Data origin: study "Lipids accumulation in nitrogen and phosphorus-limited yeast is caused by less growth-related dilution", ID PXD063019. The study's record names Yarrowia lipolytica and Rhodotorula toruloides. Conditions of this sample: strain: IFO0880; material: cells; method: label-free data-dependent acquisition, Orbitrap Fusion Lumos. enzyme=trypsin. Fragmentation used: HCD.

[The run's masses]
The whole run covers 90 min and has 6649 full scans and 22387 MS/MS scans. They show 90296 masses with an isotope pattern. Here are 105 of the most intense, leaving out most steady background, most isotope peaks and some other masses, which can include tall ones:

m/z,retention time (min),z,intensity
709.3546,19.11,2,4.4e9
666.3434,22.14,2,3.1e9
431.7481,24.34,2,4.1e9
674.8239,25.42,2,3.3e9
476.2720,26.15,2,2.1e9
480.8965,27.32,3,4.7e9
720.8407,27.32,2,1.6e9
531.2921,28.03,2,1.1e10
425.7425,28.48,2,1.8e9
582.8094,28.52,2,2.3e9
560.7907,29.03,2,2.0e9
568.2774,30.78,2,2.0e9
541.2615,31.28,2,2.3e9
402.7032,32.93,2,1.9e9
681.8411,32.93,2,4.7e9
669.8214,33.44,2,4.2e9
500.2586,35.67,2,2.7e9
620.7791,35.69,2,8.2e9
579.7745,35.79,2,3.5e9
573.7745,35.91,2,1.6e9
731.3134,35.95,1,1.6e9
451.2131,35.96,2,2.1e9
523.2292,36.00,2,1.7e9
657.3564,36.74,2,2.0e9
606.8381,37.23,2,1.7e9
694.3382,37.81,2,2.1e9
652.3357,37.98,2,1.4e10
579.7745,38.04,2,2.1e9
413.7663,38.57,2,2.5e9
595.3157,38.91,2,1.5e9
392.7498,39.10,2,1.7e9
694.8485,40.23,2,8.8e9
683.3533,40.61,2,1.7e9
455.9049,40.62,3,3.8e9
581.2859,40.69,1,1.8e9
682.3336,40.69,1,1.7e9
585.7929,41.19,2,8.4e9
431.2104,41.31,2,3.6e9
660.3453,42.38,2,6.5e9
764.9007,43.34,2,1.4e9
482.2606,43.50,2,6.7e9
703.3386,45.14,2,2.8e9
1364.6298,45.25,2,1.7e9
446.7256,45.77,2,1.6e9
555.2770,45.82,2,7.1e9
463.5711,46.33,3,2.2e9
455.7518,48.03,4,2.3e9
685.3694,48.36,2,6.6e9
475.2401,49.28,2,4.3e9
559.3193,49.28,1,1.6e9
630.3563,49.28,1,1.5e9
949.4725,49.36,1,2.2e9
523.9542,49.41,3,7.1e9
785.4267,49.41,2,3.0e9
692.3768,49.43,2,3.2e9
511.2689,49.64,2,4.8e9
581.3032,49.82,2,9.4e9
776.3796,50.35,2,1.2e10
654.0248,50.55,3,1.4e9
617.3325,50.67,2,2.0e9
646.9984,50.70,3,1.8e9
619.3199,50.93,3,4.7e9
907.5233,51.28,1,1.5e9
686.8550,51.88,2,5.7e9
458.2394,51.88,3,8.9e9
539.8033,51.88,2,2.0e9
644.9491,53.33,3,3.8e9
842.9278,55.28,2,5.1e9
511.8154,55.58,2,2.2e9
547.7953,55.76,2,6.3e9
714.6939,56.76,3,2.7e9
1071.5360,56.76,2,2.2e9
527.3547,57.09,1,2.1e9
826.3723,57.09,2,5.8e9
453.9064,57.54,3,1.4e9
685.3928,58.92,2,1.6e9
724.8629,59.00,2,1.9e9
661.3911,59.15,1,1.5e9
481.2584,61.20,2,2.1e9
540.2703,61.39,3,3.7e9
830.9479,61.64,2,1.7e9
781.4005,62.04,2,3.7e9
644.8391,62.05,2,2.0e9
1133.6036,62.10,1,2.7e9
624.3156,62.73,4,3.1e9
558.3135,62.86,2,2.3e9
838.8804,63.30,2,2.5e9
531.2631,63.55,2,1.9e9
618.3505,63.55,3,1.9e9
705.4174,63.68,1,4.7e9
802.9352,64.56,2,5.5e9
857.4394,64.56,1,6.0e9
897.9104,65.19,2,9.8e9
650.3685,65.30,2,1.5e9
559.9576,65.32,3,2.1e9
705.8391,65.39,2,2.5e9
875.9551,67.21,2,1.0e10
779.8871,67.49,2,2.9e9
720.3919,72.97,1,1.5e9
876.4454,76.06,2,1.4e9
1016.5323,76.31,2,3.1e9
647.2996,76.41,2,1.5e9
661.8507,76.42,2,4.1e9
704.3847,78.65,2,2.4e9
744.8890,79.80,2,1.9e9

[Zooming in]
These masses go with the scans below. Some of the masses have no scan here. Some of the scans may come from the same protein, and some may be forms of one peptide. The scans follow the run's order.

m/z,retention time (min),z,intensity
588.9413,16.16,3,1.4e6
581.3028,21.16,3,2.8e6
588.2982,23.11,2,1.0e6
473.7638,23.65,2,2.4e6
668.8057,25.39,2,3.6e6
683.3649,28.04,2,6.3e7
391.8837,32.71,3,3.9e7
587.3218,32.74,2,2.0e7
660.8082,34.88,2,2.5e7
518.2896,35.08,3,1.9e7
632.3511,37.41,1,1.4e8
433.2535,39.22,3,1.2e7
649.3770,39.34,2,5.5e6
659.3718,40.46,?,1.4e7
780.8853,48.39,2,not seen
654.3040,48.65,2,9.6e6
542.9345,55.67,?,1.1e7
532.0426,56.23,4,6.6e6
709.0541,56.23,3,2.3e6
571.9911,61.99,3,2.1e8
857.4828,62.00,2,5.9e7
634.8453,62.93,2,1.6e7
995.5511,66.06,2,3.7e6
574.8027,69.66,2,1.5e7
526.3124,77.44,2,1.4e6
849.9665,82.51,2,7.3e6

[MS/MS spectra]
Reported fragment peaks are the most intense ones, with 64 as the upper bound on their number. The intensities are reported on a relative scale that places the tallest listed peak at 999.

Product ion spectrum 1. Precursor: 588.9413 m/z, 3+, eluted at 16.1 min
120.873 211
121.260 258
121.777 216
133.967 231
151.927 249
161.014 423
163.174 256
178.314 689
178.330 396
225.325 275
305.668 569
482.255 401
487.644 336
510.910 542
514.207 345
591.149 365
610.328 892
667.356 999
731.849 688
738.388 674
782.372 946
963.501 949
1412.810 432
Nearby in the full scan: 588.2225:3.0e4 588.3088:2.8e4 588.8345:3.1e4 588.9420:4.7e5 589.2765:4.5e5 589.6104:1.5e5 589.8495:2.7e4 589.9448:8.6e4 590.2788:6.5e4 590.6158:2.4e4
Assigned peaks: 610.328 y6 | 305.668 y6^2 | 667.356 y7 +G | 738.388 y8 +A | 963.501 y10 +PQ | 482.255 y10^2 | 731.849 y14^2 | 782.372 y15^2 +T | 514.207 b9^2
Plausible peptides:
- NSTSM[+15.9949]HQPQAGPSGPPR [probable]
Protein: BY PROTMAP: gi|472580810|gb|EMS18583.1| LisH dimerization motif containing protein [Rhodosporidium toruloides NP11] gi|647399845|emb|CDR44816.1| RHTO0S10e01178g1_1 [Rhodosporidium toruloides] (FGENESH: predicted gene_2.125, A0A0K3C9A1)

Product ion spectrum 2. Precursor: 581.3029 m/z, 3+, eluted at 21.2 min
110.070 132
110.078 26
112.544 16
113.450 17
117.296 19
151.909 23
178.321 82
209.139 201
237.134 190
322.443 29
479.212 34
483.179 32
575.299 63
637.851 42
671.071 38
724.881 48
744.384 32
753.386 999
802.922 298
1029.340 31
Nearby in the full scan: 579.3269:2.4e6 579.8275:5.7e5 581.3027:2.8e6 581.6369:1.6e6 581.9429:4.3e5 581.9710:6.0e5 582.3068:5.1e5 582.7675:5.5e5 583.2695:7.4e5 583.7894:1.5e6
Assigned peaks: 637.851 y12^2 | 724.881 y14^2 +SS | 753.386 y15^2 +G | 802.922 y16^2 +V | 237.134 b2 +HV | 744.384 y15-H2O^2 | 209.139 a2 | 575.299 precursor-H2O^3 | 110.070 Imm-H
Plausible peptides:
- HVGSSVNPGTVSSTTRR [probable]
Protein: BY PROTMAP: gi|472586103|gb|EMS23645.1| Frequency clock protein [Rhodosporidium toruloides NP11] gi|647395492|emb|CDR36945.1| RHTO0S02e08900g1_1 [Rhodosporidium toruloides] (FGENESH: predicted gene_1.181, A0A0K3C7A0)

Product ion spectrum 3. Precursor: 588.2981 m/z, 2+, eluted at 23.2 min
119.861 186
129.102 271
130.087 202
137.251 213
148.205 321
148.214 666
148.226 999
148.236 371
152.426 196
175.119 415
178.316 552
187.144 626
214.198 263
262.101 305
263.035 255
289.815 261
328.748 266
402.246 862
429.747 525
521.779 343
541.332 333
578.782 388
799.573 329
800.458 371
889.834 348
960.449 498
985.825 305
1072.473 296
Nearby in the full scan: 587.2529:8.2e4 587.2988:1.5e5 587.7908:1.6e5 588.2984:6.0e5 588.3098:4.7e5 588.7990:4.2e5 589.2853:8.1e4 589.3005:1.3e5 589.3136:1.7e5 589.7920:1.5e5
Assigned peaks: none
Plausible peptides: none found

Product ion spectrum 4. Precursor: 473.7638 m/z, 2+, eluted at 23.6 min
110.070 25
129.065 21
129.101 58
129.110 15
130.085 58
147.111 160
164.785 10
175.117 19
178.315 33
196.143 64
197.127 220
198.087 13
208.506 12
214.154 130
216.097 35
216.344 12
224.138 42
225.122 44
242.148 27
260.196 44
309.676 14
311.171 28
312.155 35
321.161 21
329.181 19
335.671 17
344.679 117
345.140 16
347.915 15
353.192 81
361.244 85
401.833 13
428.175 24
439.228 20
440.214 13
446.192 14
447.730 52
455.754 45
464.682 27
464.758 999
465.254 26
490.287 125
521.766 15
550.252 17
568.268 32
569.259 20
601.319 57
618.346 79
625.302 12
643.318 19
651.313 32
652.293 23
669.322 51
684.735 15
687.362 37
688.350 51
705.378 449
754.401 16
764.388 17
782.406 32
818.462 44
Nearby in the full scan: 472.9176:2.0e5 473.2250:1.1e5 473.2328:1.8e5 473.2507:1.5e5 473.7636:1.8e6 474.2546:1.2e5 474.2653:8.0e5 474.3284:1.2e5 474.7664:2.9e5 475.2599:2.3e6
Assigned peaks: 147.111 y1 +K | 260.196 y2 +I | 361.244 y3 +T | 490.287 y4 +E | 618.346 y5 +Q | 309.676 y5^2 | 705.378 y6 +S | 353.192 y6^2 | 818.462 y7 +L | 242.148 b2 +QL | 329.181 b3 +S | 129.101 y1-H2O | 130.085 y1-NH3 | 601.319 y5-NH3 | 687.362 y6-H2O | 688.350 y6-NH3 | 344.679 y6-NH3^2 | 224.138 b2-H2O | 225.122 b2-NH3 | 311.171 b3-H2O | 312.155 b3-NH3 | 439.228 b4-H2O | 440.214 b4-NH3 | 568.268 b5-H2O | 569.259 b5-NH3 | 669.322 b6-H2O | 782.406 b7-H2O | 214.154 a2 | 464.758 precursor-H2O^2 | 465.254 precursor-NH3^2 | 198.087 SQ-H2O internal | 216.097 SQ internal | 345.140 SQE internal
Plausible peptides:
- QLSQETIK [secure]
Protein: SPX domain-domain containing protein (FGENESH: predicted gene_10.197, A0A0K3CIK8)

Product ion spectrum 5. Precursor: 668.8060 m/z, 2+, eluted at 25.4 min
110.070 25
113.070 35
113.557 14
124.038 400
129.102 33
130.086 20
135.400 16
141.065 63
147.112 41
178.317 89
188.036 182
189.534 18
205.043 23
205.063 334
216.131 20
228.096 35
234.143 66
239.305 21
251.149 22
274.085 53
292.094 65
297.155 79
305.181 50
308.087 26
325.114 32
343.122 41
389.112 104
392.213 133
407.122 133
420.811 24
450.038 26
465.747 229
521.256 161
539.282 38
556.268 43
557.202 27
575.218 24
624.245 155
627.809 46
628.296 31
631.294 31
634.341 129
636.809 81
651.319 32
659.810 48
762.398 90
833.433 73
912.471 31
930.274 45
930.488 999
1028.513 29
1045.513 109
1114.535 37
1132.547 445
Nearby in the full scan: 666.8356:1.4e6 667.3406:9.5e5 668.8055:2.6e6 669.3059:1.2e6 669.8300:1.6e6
Assigned peaks: 147.112 y1 +K | 234.143 y2 +S | 305.181 y3 +A | 392.213 y4 +S | 521.256 y5 +E | 634.341 y6 +I | 762.398 y7 +Q | 833.433 y8 +A | 930.488 y9 +P | 465.747 y9^2 | 1045.513 y10 +D | 1132.547 y11 +S | 205.063 b2 +GM[+15.9949] | 292.094 b3 +S | 407.122 b4 +D | 575.218 b6 +PA | 129.102 y1-H2O | 130.086 y1-NH3 | 216.131 y2-H2O | 912.471 y9-H2O | 1114.535 y11-H2O | 631.294 y12-H2O^2 | 141.065 b2-CH4SO | 228.096 b3-CH4SO | 274.085 b3-H2O | 343.122 b4-CH4SO | 389.112 b4-H2O | 557.202 b6-H2O | 636.809 precursor-CH4SO^2 | 297.155 PAQ internal | 539.282 PAQIE internal
Plausible peptides:
- GM[+15.9949]SDPAQIESASK [secure]
Protein: Zn(2)-C6 fungal-type domain-containing protein (AAT19DRAFT_15769, A0A2T0A504)

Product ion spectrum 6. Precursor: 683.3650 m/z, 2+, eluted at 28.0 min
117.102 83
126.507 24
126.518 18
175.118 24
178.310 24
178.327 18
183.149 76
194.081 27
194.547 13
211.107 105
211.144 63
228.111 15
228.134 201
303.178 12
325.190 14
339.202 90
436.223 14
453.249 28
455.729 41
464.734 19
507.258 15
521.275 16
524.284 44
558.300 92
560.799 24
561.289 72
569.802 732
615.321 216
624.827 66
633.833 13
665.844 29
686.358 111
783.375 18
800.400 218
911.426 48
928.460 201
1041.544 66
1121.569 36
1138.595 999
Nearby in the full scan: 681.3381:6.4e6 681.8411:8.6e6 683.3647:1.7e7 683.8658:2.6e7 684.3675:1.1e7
Assigned peaks: 175.118 y1 +R | 303.178 y2 +Q | 558.300 y5 +PGT | 615.321 y6 +G | 686.358 y7 +A | 800.400 y8 +N | 928.460 y9 +Q | 464.734 y9^2 | 1041.544 y10 +L | 521.275 y10^2 | 1138.595 y11 +P | 569.802 y11^2 | 633.833 y12^2 +Q | 228.134 b2 +VQ | 325.190 b3 +P | 783.375 y8-NH3 | 911.426 y9-NH3 | 455.729 y9-H2O^2 | 1121.569 y11-NH3 | 560.799 y11-H2O^2 | 561.289 y11-NH3^2 | 624.827 y12-H2O^2 | 211.107 b2-NH3 | 183.149 PL-CO internal | 211.144 PL internal | 339.202 QPL internal | 453.249 PLQN internal | 524.284 PLQNA internal
Plausible peptides:
- VQPLQNAGPGTQR [secure]
Protein: BY PROTMAP: gi|472580810|gb|EMS18583.1| LisH dimerization motif containing protein [Rhodosporidium toruloides NP11] gi|647399845|emb|CDR44816.1| RHTO0S10e01178g1_1 [Rhodosporidium toruloides] (FGENESH: predicted gene_2.125, A0A0K3C9A1)

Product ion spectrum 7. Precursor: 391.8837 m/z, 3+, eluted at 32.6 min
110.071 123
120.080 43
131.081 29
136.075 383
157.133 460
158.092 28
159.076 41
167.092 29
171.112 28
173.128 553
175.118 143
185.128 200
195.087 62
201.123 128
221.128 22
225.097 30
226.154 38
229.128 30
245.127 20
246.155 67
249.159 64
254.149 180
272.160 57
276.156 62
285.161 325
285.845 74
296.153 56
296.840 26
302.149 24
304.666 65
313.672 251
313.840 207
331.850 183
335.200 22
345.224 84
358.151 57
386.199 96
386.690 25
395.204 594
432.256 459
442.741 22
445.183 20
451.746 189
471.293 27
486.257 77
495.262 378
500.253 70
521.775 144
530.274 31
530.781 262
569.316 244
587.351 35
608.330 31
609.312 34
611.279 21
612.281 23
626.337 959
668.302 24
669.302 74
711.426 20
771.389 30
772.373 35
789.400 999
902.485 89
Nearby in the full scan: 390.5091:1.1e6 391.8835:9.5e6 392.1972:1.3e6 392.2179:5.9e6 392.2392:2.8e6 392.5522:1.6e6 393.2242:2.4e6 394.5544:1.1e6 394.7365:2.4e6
Assigned peaks: 175.118 y1 +R | 246.155 y2 +A | 345.224 y3 +V | 432.256 y4 +S | 569.316 y5 +H | 285.161 y5^2 | 626.337 y6 +G | 313.672 y6^2 | 789.400 y7 +Y | 395.204 y7^2 | 902.485 y8 +L | 451.746 y8^2 | 495.262 y9^2 +S | 530.781 y10^2 +A | 185.128 b2 +LA | 272.160 b3 +S | 158.092 y1-NH3 | 229.128 y2-NH3 | 276.156 y5-H2O^2 | 608.330 y6-H2O | 609.312 y6-NH3 | 304.666 y6-H2O^2 | 771.389 y7-H2O | 772.373 y7-NH3 | 386.199 y7-H2O^2 | 386.690 y7-NH3^2 | 442.741 y8-H2O^2 | 486.257 y9-H2O^2 | 521.775 y10-H2O^2 | 254.149 b3-H2O | 157.133 a2 | 131.081 AS-CO internal | 159.076 AS internal | 167.092 GH-CO internal | 171.112 VA internal | 173.128 SL-CO internal | 195.087 GH internal | 201.123 SL internal | 225.097 HS internal | 358.151 YGH internal | 445.183 YGHS internal | 110.071 Imm-H | 136.075 Imm-Y
Plausible peptides:
- LASLYGHSVAR [secure]
Protein: Anthranilate synthase component 2 (FGENESH: predicted gene_9.261, A0A0K3CH60)

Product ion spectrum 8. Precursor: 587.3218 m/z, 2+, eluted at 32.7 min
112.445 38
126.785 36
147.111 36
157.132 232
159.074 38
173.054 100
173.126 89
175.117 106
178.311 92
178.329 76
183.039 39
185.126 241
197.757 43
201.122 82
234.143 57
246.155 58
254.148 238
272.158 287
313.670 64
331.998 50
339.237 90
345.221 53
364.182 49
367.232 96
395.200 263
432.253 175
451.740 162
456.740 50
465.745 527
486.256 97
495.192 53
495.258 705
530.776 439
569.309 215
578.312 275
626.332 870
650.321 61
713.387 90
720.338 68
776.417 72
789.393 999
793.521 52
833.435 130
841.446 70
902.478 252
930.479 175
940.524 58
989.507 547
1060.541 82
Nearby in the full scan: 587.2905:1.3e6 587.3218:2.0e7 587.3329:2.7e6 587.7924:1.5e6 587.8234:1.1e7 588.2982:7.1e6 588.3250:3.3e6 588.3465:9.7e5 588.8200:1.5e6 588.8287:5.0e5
Same neutral mass as scan 7, at another charge and at about the same time. Recurring here: that scan's y6, y6^2, y7, y7^2, y8, y8^2, y9^2 and y10^2.
Assigned peaks: 175.117 y1 +R | 246.155 y2 +A | 345.221 y3 +V | 432.253 y4 +S | 569.309 y5 +H | 626.332 y6 +G | 313.670 y6^2 | 789.393 y7 +Y | 395.200 y7^2 | 902.478 y8 +L | 451.740 y8^2 | 989.507 y9 +S | 495.258 y9^2 | 1060.541 y10 +A | 530.776 y10^2 | 185.126 b2 +LA | 272.158 b3 +S | 486.256 y9-H2O^2 | 254.148 b3-H2O | 367.232 b4-H2O | 157.132 a2 | 578.312 precursor-H2O^2 | 159.074 AS internal | 173.126 SL-CO internal | 201.122 SL internal | 364.182 SLY internal
Plausible peptides:
- LASLYGHSVAR [secure]
Protein: Anthranilate synthase component 2 (FGENESH: predicted gene_9.261, A0A0K3CH60)

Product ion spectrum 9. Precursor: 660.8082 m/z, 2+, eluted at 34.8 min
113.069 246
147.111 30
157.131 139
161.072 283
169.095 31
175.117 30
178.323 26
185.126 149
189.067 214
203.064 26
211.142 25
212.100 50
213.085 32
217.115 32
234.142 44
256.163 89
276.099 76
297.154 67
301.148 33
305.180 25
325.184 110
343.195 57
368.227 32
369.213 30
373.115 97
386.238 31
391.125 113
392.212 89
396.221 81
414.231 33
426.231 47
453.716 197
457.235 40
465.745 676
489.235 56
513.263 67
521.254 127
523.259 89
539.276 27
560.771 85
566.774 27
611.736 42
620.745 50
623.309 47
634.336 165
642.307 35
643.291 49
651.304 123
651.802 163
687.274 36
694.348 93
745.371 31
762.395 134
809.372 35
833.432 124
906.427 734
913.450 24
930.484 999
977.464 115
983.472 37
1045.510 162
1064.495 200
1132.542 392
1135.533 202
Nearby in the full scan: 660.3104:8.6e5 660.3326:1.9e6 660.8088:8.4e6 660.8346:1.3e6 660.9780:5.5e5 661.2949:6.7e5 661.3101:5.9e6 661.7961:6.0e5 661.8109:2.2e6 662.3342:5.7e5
Relative to scan 5, this peptide measures about 16.00 Da lighter. The peaks in common include scan 5's y5, y6, y7, y8, y9, y9^2, y10 and y11. Moved by the same mass: scan 5's b2 to 189.067, b3 to 276.099, b4 to 391.125.
Assigned peaks: 147.111 y1 +K | 234.142 y2 +S | 305.180 y3 +A | 392.212 y4 +S | 521.254 y5 +E | 634.336 y6 +I | 762.395 y7 +Q | 833.432 y8 +A | 930.484 y9 +P | 465.745 y9^2 | 1045.510 y10 +D | 523.259 y10^2 | 1132.542 y11 +S | 566.774 y11^2 | 189.067 b2 +GM | 276.099 b3 +S | 391.125 b4 +D | 687.274 b7 +PAQ | 217.115 y2-NH3 | 745.371 y7-NH3 | 913.450 y9-NH3 | 457.235 y9-NH3^2 | 373.115 b4-H2O | 161.072 a2 | 651.802 precursor-H2O^2 | 169.095 PA internal | 203.064 SD internal | 213.085 DP internal | 297.154 PAQ internal | 539.276 PAQIE internal
Plausible peptides:
- GMSDPAQIESASK [secure]
Protein: Zn(2)-C6 fungal-type domain-containing protein (AAT19DRAFT_15769, A0A2T0A504)

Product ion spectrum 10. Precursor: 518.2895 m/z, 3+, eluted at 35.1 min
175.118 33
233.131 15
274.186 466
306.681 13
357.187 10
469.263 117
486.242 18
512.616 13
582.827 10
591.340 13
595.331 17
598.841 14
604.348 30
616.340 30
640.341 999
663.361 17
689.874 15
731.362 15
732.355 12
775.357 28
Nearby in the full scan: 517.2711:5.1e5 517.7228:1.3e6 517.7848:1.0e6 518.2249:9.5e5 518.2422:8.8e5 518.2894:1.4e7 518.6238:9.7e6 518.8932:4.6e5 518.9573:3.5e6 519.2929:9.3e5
Assigned peaks: 175.118 y1 +R | 274.186 y2 +V | 616.340 y6 | 731.362 y7 +D | 598.841 y11^2 | 663.361 y12^2 +E | 357.187 b3 +ARE | 306.681 b5^2 +VR | 469.263 b8^2 +PLD | 582.827 b11^2 +GAV | 640.341 b12^2 +D | 689.874 b13^2 +V | 595.331 b5-NH3 | 512.616 precursor-NH3^3
Plausible peptides:
- AREVRPLDGAVDVR [secure]
Protein: Elongator complex protein 5 (FGENESH: predicted gene_8.48, A0A0K3CI83)

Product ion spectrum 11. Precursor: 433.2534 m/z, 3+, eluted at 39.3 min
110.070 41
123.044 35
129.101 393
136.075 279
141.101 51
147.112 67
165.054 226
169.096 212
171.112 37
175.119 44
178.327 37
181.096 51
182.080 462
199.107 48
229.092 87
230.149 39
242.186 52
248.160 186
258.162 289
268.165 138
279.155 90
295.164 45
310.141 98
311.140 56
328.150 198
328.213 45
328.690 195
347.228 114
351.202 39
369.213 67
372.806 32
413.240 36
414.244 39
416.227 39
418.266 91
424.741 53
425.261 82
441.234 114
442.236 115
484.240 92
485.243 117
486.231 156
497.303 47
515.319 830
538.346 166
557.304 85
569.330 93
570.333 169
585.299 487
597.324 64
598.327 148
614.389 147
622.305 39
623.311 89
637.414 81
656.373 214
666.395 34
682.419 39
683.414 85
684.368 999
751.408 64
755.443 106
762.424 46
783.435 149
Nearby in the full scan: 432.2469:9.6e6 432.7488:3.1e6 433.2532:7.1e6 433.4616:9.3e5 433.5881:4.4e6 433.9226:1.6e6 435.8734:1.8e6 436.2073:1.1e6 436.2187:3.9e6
Assigned peaks: 147.112 y1 +K | 248.160 y2 +T | 347.228 y3 +V | 418.266 y4 +A | 515.319 y5 +P | 258.162 y5^2 | 614.389 y6 +V | 486.231 b4 | 585.299 b5 +V | 684.368 b6 +V | 783.435 b7 +V | 129.101 y1-H2O | 230.149 y2-H2O | 497.303 y5-H2O | 557.304 a5 | 656.373 a6 | 755.443 a7 | 141.101 PA-CO internal | 169.096 PA internal | 171.112 AV internal | 268.165 VPA internal | 369.213 PAVT internal | 413.240 DVVV internal
Plausible peptides:
- VDRDVVVPAVTK [secure]
Protein: Proteophosphoglycan ppg4 (FGENESH: predicted gene_7.318, A0A0K3CHH3)

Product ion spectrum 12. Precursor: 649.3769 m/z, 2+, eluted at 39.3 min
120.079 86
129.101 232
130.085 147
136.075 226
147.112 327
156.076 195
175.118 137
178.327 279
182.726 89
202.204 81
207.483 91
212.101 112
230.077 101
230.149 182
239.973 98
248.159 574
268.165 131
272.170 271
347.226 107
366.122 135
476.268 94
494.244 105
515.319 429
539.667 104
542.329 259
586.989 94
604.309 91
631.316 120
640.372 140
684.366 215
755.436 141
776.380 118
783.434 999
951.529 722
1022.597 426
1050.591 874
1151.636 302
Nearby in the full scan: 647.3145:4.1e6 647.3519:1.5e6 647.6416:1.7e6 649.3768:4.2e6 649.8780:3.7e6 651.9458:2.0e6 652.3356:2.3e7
Same neutral mass as scan 11, in a different charge state and at about the same time. Recurring here: scan 11's b6, b7, y1, y2, y3 and y5.
Assigned peaks: 147.112 y1 +K | 248.159 y2 +T | 347.226 y3 +V | 515.319 y5 +PA | 542.329 y10^2 | 684.366 b6 | 783.434 b7 +V | 951.529 b9 +PA | 476.268 b9^2 | 1050.591 b10 +V | 1151.636 b11 +T | 129.101 y1-H2O | 130.085 y1-NH3 | 230.149 y2-H2O | 755.436 a7 | 1022.597 a10 | 640.372 precursor-H2O^2 | 268.165 VPA internal
Plausible peptides:
- VDRDVVVPAVTK [secure]
Protein: Proteophosphoglycan ppg4 (FGENESH: predicted gene_7.318, A0A0K3CHH3)

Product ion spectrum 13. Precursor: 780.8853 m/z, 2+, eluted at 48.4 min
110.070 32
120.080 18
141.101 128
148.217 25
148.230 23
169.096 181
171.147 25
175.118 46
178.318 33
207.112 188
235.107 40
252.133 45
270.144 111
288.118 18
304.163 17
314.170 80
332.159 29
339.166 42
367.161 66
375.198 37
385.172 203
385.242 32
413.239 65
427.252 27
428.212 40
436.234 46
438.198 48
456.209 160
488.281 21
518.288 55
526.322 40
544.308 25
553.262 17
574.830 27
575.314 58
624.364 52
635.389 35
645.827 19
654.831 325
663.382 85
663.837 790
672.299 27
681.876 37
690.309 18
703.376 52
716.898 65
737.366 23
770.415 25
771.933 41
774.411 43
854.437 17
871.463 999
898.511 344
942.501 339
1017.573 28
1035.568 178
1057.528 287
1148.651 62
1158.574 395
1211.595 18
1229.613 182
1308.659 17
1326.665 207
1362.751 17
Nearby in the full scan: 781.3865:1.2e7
Assigned peaks: 175.118 y1 +R | 304.163 y2 +E | 375.198 y3 +A | 488.281 y4 +L | 575.314 y5 +S | 703.376 y6 +Q | 774.411 y7 +A | 871.463 y8 +P | 436.234 y8^2 | 942.501 y9 +A | 1057.528 y10 +D | 1158.574 y11 +T | 1229.613 y12 +A | 1326.665 y13 +P | 663.837 y13^2 | 737.366 y14^2 +F | 235.107 b2 +SF | 332.159 b3 +P | 690.309 b7 | 854.437 y8-NH3 | 1211.595 y12-H2O | 1308.659 y13-H2O | 654.831 y13-H2O^2 | 672.299 b7-H2O | 207.112 a2 | 141.101 PA-CO internal | 169.096 PA internal | 252.133 PAT-H2O internal | 270.144 PAT internal | 288.118 ATD internal | 314.170 LAE internal | 385.172 PATD internal | 456.209 PATDA internal | 553.262 PATDAP internal | 120.080 Imm-F
Plausible peptides:
- SFPATDAPAQSLAER [secure]
Protein: Proteophosphoglycan ppg4 (FGENESH: predicted gene_7.318, A0A0K3CHH3)

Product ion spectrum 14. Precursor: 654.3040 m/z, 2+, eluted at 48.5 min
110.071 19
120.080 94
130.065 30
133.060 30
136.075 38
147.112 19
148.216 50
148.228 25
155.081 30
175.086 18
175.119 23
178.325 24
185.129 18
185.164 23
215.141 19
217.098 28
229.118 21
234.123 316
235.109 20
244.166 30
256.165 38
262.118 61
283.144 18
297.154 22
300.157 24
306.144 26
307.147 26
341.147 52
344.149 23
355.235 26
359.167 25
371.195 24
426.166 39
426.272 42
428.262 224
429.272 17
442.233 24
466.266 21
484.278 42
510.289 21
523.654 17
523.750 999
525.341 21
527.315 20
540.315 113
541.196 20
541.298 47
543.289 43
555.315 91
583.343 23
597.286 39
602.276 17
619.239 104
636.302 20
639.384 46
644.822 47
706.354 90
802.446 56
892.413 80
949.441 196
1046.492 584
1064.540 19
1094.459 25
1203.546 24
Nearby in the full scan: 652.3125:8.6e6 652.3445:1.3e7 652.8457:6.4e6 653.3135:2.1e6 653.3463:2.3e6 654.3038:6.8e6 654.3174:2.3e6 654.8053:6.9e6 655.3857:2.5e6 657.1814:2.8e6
Assigned peaks: 175.119 y1 +R | 428.262 y4 +PVG | 543.289 y5 +D | 706.354 y6 +Y | 892.413 y8 +GE | 949.441 y9 +G | 1046.492 y10 +P | 523.750 y10^2 | 597.286 y11^2 +F | 262.118 b2 +NF | 359.167 b3 +P | 234.123 a2 | 155.081 PG internal | 341.147 PGGE internal | 619.239 PGGEYD internal | 120.080 Imm-F | 136.075 Imm-Y
Plausible peptides:
- NFPGGEYDPVGR [secure]
Protein: BY PROTMAP: gi|647401265|emb|CDR47393.1| RHTO0S14e02982g1_1 [Rhodosporidium toruloides] (FGENESH: predicted gene_2.623, A0A0K3C9P1)

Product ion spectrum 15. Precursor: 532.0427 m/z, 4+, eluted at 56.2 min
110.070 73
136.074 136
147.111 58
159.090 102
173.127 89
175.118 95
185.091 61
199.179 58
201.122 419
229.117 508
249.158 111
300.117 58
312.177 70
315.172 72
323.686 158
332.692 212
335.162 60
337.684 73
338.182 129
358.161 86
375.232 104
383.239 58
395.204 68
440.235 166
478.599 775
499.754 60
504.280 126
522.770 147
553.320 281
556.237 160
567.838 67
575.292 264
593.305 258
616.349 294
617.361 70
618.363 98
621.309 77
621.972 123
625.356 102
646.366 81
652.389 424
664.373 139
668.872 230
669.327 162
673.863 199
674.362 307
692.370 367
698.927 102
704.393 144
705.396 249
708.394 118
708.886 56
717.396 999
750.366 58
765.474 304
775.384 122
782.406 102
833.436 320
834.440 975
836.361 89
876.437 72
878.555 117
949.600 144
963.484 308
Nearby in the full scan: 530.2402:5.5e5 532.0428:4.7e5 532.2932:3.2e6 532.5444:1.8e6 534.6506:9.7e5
Assigned peaks: 175.118 y1 +R | 312.177 y2 +H | 440.235 y3 +Q | 553.320 y4 +I | 652.389 y5 +V | 765.474 y6 +I | 383.239 y6^2 | 878.555 y7 +L | 949.600 y8 +A | 567.838 y10^2 +GQ | 625.356 y11^2 +D | 668.872 y12^2 +S | 717.396 y13^2 +P | 478.599 y13^3 | 201.122 b2 +SL | 338.182 b3 +H | 395.204 b4 +G | 593.305 b6 +PT | 692.370 b7 +V | 616.349 y11-H2O^2 | 708.394 y13-H2O^2 | 708.886 y13-NH3^2 | 575.292 b6-H2O | 674.362 b7-H2O | 337.684 b7-H2O^2 | 173.127 a2 | 664.373 a7 | 185.091 PS internal | 300.117 PSD internal | 556.237 PSDGQA internal | 110.070 Imm-H
Plausible peptides:
- SLHGPTVPSDGQALIVIQHR [secure]
Protein: Prephenate dehydrogenase (AAT19DRAFT_16225, A0A2T0A626)

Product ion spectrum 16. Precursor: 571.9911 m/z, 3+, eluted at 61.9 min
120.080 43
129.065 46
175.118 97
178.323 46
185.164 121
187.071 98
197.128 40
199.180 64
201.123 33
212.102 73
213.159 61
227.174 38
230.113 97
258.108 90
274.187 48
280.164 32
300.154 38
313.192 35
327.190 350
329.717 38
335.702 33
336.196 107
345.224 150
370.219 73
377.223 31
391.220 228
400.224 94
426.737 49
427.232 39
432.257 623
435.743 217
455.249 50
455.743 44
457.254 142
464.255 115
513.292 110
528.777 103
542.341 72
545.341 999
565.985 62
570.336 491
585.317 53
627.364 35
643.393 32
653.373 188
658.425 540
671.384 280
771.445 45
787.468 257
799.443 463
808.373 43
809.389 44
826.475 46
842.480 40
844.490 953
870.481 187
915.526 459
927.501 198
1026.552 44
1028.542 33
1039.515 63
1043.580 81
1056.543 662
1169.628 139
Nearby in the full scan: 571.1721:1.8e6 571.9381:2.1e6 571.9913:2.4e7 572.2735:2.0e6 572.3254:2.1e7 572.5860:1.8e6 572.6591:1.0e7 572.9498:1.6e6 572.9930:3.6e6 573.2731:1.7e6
Assigned peaks: 175.118 y1 +R | 274.187 y2 +V | 345.224 y3 +A | 432.257 y4 +S | 545.341 y5 +I | 658.425 y6 +I | 329.717 y6^2 | 787.468 y7 +E | 844.490 y8 +G | 915.526 y9 +A | 1043.580 y10 +Q | 370.219 b3 +RNV | 457.254 b4 +S | 570.336 b5 +L | 671.384 b6 +T | 336.196 b6^2 | 799.443 b7 +Q | 400.224 b7^2 | 870.481 b8 +A | 435.743 b8^2 | 927.501 b9 +G | 464.255 b9^2 | 1056.543 b10 +E | 528.777 b10^2 | 1169.628 b11 +I | 585.317 b11^2 | 826.475 y8-H2O | 1026.552 y10-NH3 | 513.292 y10-H2O^2 | 653.373 b6-H2O | 327.190 b6-H2O^2 | 391.220 b7-H2O^2 | 426.737 b8-H2O^2 | 427.232 b8-NH3^2 | 455.249 b9-H2O^2 | 455.743 b9-NH3^2 | 1039.515 b10-NH3 | 542.341 a5 | 643.393 a6 | 771.445 a7 | 842.480 a8 | 1028.542 a10 | 565.985 precursor-H2O^3 | 129.065 AG internal | 187.071 GE internal | 199.180 II-CO internal | 201.123 SL internal | 212.102 TQ-H2O internal | 227.174 II internal | 230.113 TQ internal | 258.108 AGE internal | 300.154 GEI internal
Plausible peptides:
- RNVSLTQAGEIISAVR [secure]
Protein: Anthranilate synthase component 2 (FGENESH: predicted gene_9.261, A0A0K3CH60)

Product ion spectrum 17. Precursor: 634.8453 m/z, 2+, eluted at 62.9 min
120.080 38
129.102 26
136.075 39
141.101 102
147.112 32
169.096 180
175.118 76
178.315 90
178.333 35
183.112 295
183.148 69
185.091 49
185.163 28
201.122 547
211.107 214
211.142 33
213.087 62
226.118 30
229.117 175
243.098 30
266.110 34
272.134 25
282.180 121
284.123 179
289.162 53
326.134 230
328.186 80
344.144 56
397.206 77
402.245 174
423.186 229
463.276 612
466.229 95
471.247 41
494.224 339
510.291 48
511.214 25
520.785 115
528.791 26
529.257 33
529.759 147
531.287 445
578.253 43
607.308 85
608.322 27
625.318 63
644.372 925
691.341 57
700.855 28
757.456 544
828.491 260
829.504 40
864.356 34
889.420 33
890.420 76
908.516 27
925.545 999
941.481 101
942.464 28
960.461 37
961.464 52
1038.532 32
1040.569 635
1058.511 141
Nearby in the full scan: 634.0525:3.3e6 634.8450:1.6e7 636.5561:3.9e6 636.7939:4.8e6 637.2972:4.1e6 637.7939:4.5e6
Assigned peaks: 175.118 y1 +R | 289.162 y2 +N | 402.245 y3 +L | 531.287 y4 +E | 644.372 y5 +L | 757.456 y6 +L | 828.491 y7 +A | 925.545 y8 +P | 463.276 y8^2 | 1040.569 y9 +D | 520.785 y9^2 | 229.117 b2 +EV | 344.144 b3 +D | 625.318 b6 +PAL | 272.134 y2-NH3 | 908.516 y8-NH3 | 211.107 b2-H2O | 326.134 b3-H2O | 423.186 b4-H2O | 494.224 b5-H2O | 607.308 b6-H2O | 201.122 a2 | 141.101 PA-CO internal | 169.096 PA internal | 185.091 DP-CO internal | 213.087 DP internal | 282.180 PAL internal | 284.123 DPA internal | 397.206 DPAL internal
Plausible peptides:
- EVDPALLELNR [secure]
Protein: Peroxisomal membrane protein PEX16 (FGENESH: predicted gene_1.382, A0A0K3CBK6)

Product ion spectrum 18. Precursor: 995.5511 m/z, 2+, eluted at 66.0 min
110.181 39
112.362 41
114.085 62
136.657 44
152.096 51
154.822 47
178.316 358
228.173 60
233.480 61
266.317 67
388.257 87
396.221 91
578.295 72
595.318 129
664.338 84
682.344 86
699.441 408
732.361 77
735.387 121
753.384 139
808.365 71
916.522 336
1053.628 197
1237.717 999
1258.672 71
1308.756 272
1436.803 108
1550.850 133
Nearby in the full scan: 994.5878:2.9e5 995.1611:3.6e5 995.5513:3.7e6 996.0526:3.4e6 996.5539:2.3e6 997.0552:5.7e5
Assigned peaks: 388.257 y3 +LQK | 699.441 y6 +PTI | 1053.628 y10 | 1237.717 y12 +PS | 1308.756 y13 +A | 1436.803 y15 +GA | 1550.850 y16 +N | 916.522 y19^2 +PLA | 682.344 b8 | 753.384 b9 +A | 664.338 b8-H2O | 735.387 b9-H2O | 396.221 PLAN internal
Plausible peptides:
- SAPLANGAAPSPSAVPTILQK [probable]
Protein: Anthranilate synthase component 2 (FGENESH: predicted gene_9.261, A0A0K3CH60)

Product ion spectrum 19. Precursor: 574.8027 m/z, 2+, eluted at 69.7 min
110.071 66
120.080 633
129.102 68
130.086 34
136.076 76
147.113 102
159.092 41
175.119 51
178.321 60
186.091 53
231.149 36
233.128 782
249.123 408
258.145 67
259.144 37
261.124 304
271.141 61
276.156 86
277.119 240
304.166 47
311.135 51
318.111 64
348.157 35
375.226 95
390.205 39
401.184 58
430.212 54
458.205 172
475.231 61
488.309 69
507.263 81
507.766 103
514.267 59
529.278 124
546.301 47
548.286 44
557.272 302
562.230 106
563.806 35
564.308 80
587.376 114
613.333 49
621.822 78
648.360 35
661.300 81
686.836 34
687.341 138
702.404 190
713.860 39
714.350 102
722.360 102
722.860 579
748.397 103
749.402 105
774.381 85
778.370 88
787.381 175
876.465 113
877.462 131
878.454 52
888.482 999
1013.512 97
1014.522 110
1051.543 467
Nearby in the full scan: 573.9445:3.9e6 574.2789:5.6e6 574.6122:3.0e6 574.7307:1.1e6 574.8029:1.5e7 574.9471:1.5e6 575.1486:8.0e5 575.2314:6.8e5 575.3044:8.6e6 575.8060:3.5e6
Assigned peaks: 147.113 y1 +K | 276.156 y2 +E | 375.226 y3 +V | 488.309 y4 +L | 587.376 y5 +V | 702.404 y6 +D | 888.482 y7 +W | 1051.543 y8 +Y | 261.124 b2 +PY | 562.230 b4 +WD | 661.300 b5 +V | 774.381 b6 +L | 129.102 y1-H2O | 130.086 y1-NH3 | 258.145 y2-H2O | 233.128 a2 | 401.184 WDV internal | 514.267 WDVL internal | 136.076 Imm-Y | 159.092 Imm-W
Plausible peptides:
- PYWDVLVEK [secure]
Protein: FGENESH: predicted gene_13.232 protein (FGENESH: predicted gene_13.232, A0A0K3CTJ5)

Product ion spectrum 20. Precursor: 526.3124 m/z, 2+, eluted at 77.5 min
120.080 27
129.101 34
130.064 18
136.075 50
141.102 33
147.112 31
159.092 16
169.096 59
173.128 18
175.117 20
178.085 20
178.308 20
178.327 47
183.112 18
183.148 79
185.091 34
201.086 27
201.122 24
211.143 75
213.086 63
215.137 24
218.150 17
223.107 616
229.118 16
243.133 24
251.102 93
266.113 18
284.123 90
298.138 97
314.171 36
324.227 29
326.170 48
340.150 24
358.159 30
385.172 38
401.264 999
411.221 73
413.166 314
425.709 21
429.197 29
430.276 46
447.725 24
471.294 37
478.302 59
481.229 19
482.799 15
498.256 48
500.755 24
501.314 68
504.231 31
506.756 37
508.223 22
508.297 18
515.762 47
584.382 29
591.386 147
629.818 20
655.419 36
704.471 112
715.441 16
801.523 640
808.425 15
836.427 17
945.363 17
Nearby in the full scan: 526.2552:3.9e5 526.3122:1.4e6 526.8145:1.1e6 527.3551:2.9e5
Assigned peaks: 147.112 y1 +K | 218.150 y2 +A | 478.302 y4 +FL | 591.386 y5 +I | 704.471 y6 +L | 801.523 y7 +P | 401.264 y7^2 | 482.799 y8^2 +Y | 251.102 b2 +SY | 129.101 y1-H2O | 201.122 y2-NH3 | 223.107 a2 | 183.148 PL-CO internal | 211.143 PL internal | 324.227 PLI internal | 471.294 PLIF internal | 584.382 PLIFL internal | 655.419 PLIFLA internal | 120.080 Imm-F | 136.075 Imm-Y
Plausible peptides:
- SYPLIFLAK [secure]
Protein: Zn(2)-C6 fungal-type domain-containing protein (AAT19DRAFT_15769, A0A2T0A504)

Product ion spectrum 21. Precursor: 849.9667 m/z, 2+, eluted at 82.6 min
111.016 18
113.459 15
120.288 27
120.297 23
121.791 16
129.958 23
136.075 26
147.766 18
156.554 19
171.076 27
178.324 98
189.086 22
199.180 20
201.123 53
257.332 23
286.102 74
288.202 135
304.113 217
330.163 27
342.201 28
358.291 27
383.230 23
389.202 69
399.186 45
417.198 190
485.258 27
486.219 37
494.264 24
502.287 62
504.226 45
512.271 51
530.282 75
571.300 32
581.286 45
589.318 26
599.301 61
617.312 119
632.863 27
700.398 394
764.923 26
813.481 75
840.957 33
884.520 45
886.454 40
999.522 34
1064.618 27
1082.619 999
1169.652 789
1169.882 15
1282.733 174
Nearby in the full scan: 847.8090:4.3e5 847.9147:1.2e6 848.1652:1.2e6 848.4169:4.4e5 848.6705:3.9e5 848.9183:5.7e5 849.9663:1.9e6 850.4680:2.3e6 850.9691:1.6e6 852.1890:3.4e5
Assigned peaks: 288.202 y2 +IR | 700.398 y6 | 813.481 y7 +I | 884.520 y8 +A | 1082.619 y10 +PT | 1169.652 y11 +S | 1282.733 y12 +L | 189.086 b2 +ST | 304.113 b3 +D | 417.198 b4 +L | 530.282 b5 +L | 617.312 b6 +S | 886.454 b9 +PTA | 1064.618 y10-H2O | 632.863 y12-H2O^2 | 171.076 b2-H2O | 286.102 b3-H2O | 399.186 b4-H2O | 512.271 b5-H2O | 599.301 b6-H2O | 389.202 a4 | 502.287 a5 | 589.318 a6 | 840.957 precursor-H2O^2 | 201.123 LS internal | 330.163 TDL internal | 342.201 DLL internal | 383.230 PTAI internal
Plausible peptides:
- STDLLSPTAIPLSDIR [secure]
Protein: BY PROTMAP: gi|342319798|gb|EGU11744.1| putative Phosphoribosylglycinamide formyltransferase [Rhodotorula glutinis ATCC 204091] (FGENESH: predicted gene_4.78, A0A0K3CGY1)

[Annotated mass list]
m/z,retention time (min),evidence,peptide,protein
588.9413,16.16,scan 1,NSTSM[+15.9949]HQPQAGPSGPPR,BY PROTMAP: gi|472580810|gb|EMS18583.1| LisH dimerization motif containing protein [Rhodosporidium toruloides NP11] gi|647399845|emb|CDR44816.1| RHTO0S10e01178g1_1 [Rhodosporidium toruloides] (A0A0K3C9A1)
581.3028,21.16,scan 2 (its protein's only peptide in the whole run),HVGSSVNPGTVSSTTRR,BY PROTMAP: gi|472586103|gb|EMS23645.1| Frequency clock protein [Rhodosporidium toruloides NP11] gi|647395492|emb|CDR36945.1| RHTO0S02e08900g1_1 [Rhodosporidium toruloides] (A0A0K3C7A0) (rests on one peptide)
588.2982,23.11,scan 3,unknown,-
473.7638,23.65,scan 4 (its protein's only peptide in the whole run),QLSQETIK,SPX domain-domain containing protein (A0A0K3CIK8) (rests on one peptide)
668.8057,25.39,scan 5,GM[+15.9949]SDPAQIESASK,Zn(2)-C6 fungal-type domain-containing protein (A0A2T0A504)
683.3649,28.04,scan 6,VQPLQNAGPGTQR,BY PROTMAP: gi|472580810|gb|EMS18583.1| LisH dimerization motif containing protein [Rhodosporidium toruloides NP11] gi|647399845|emb|CDR44816.1| RHTO0S10e01178g1_1 [Rhodosporidium toruloides] (A0A0K3C9A1)
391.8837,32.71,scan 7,LASLYGHSVAR,Anthranilate synthase component 2 (A0A0K3CH60)
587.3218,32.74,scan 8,LASLYGHSVAR,Anthranilate synthase component 2 (A0A0K3CH60)
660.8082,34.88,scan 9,GMSDPAQIESASK,Zn(2)-C6 fungal-type domain-containing protein (A0A2T0A504)
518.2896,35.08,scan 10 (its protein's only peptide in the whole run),AREVRPLDGAVDVR,Elongator complex protein 5 (A0A0K3CI83) (rests on one peptide)
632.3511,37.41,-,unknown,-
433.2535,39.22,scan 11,VDRDVVVPAVTK,Proteophosphoglycan ppg4 (A0A0K3CHH3)
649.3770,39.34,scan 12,VDRDVVVPAVTK,Proteophosphoglycan ppg4 (A0A0K3CHH3)
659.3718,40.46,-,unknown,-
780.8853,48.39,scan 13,SFPATDAPAQSLAER,Proteophosphoglycan ppg4 (A0A0K3CHH3)
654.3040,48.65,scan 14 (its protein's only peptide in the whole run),NFPGGEYDPVGR,BY PROTMAP: gi|647401265|emb|CDR47393.1| RHTO0S14e02982g1_1 [Rhodosporidium toruloides] (A0A0K3C9P1) (rests on one peptide)
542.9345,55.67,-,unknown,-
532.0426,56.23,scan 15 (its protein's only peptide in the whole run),SLHGPTVPSDGQALIVIQHR,Prephenate dehydrogenase (A0A2T0A626) (rests on one peptide)
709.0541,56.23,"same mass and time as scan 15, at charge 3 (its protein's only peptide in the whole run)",SLHGPTVPSDGQALIVIQHR,Prephenate dehydrogenase (A0A2T0A626) (rests on one peptide)
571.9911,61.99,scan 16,RNVSLTQAGEIISAVR,Anthranilate synthase component 2 (A0A0K3CH60)
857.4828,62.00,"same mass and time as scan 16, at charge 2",RNVSLTQAGEIISAVR,Anthranilate synthase component 2 (A0A0K3CH60)
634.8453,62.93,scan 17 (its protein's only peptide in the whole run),EVDPALLELNR,Peroxisomal membrane protein PEX16 (A0A0K3CBK6) (rests on one peptide)
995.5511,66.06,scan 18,SAPLANGAAPSPSAVPTILQK,Anthranilate synthase component 2 (A0A0K3CH60)
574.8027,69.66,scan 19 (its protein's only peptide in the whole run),PYWDVLVEK,FGENESH: predicted gene_13.232 protein (A0A0K3CTJ5) (rests on one peptide)
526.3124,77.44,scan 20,SYPLIFLAK,Zn(2)-C6 fungal-type domain-containing protein (A0A2T0A504)
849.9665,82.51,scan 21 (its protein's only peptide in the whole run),STDLLSPTAIPLSDIR,BY PROTMAP: gi|342319798|gb|EGU11744.1| putative Phosphoribosylglycinamide formyltransferase [Rhodotorula glutinis ATCC 204091] (A0A0K3CGY1) (rests on one peptide)

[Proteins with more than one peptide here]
- Scans 1 and 6: 2 peptides of BY PROTMAP: gi|472580810|gb|EMS18583.1| LisH dimerization motif containing protein [Rhodosporidium toruloides NP11] gi|647399845|emb|CDR44816.1| RHTO0S10e01178g1_1 [Rhodosporidium toruloides] (FGENESH: predicted gene_2.125, A0A0K3C9A1). These scans cover residues 130-146 and 171-183 of its 720 residues.
- Scans 5, 9 and 20: 2 peptides of Zn(2)-C6 fungal-type domain-containing protein (AAT19DRAFT_15769, A0A2T0A504). These scans cover residues 368-380 and 661-669 of its 932 residues.
- Scans 7, 8, 16 and 18: 3 peptides of Anthranilate synthase component 2 (FGENESH: predicted gene_9.261, A0A0K3CH60). These scans cover residues 246-266, 430-440 and 621-636 of its 841 residues.
- Scans 11, 12 and 13: 2 peptides of Proteophosphoglycan ppg4 (FGENESH: predicted gene_7.318, A0A0K3CHH3). These scans cover residues 932-946 and 1117-1128 of its 1322 residues.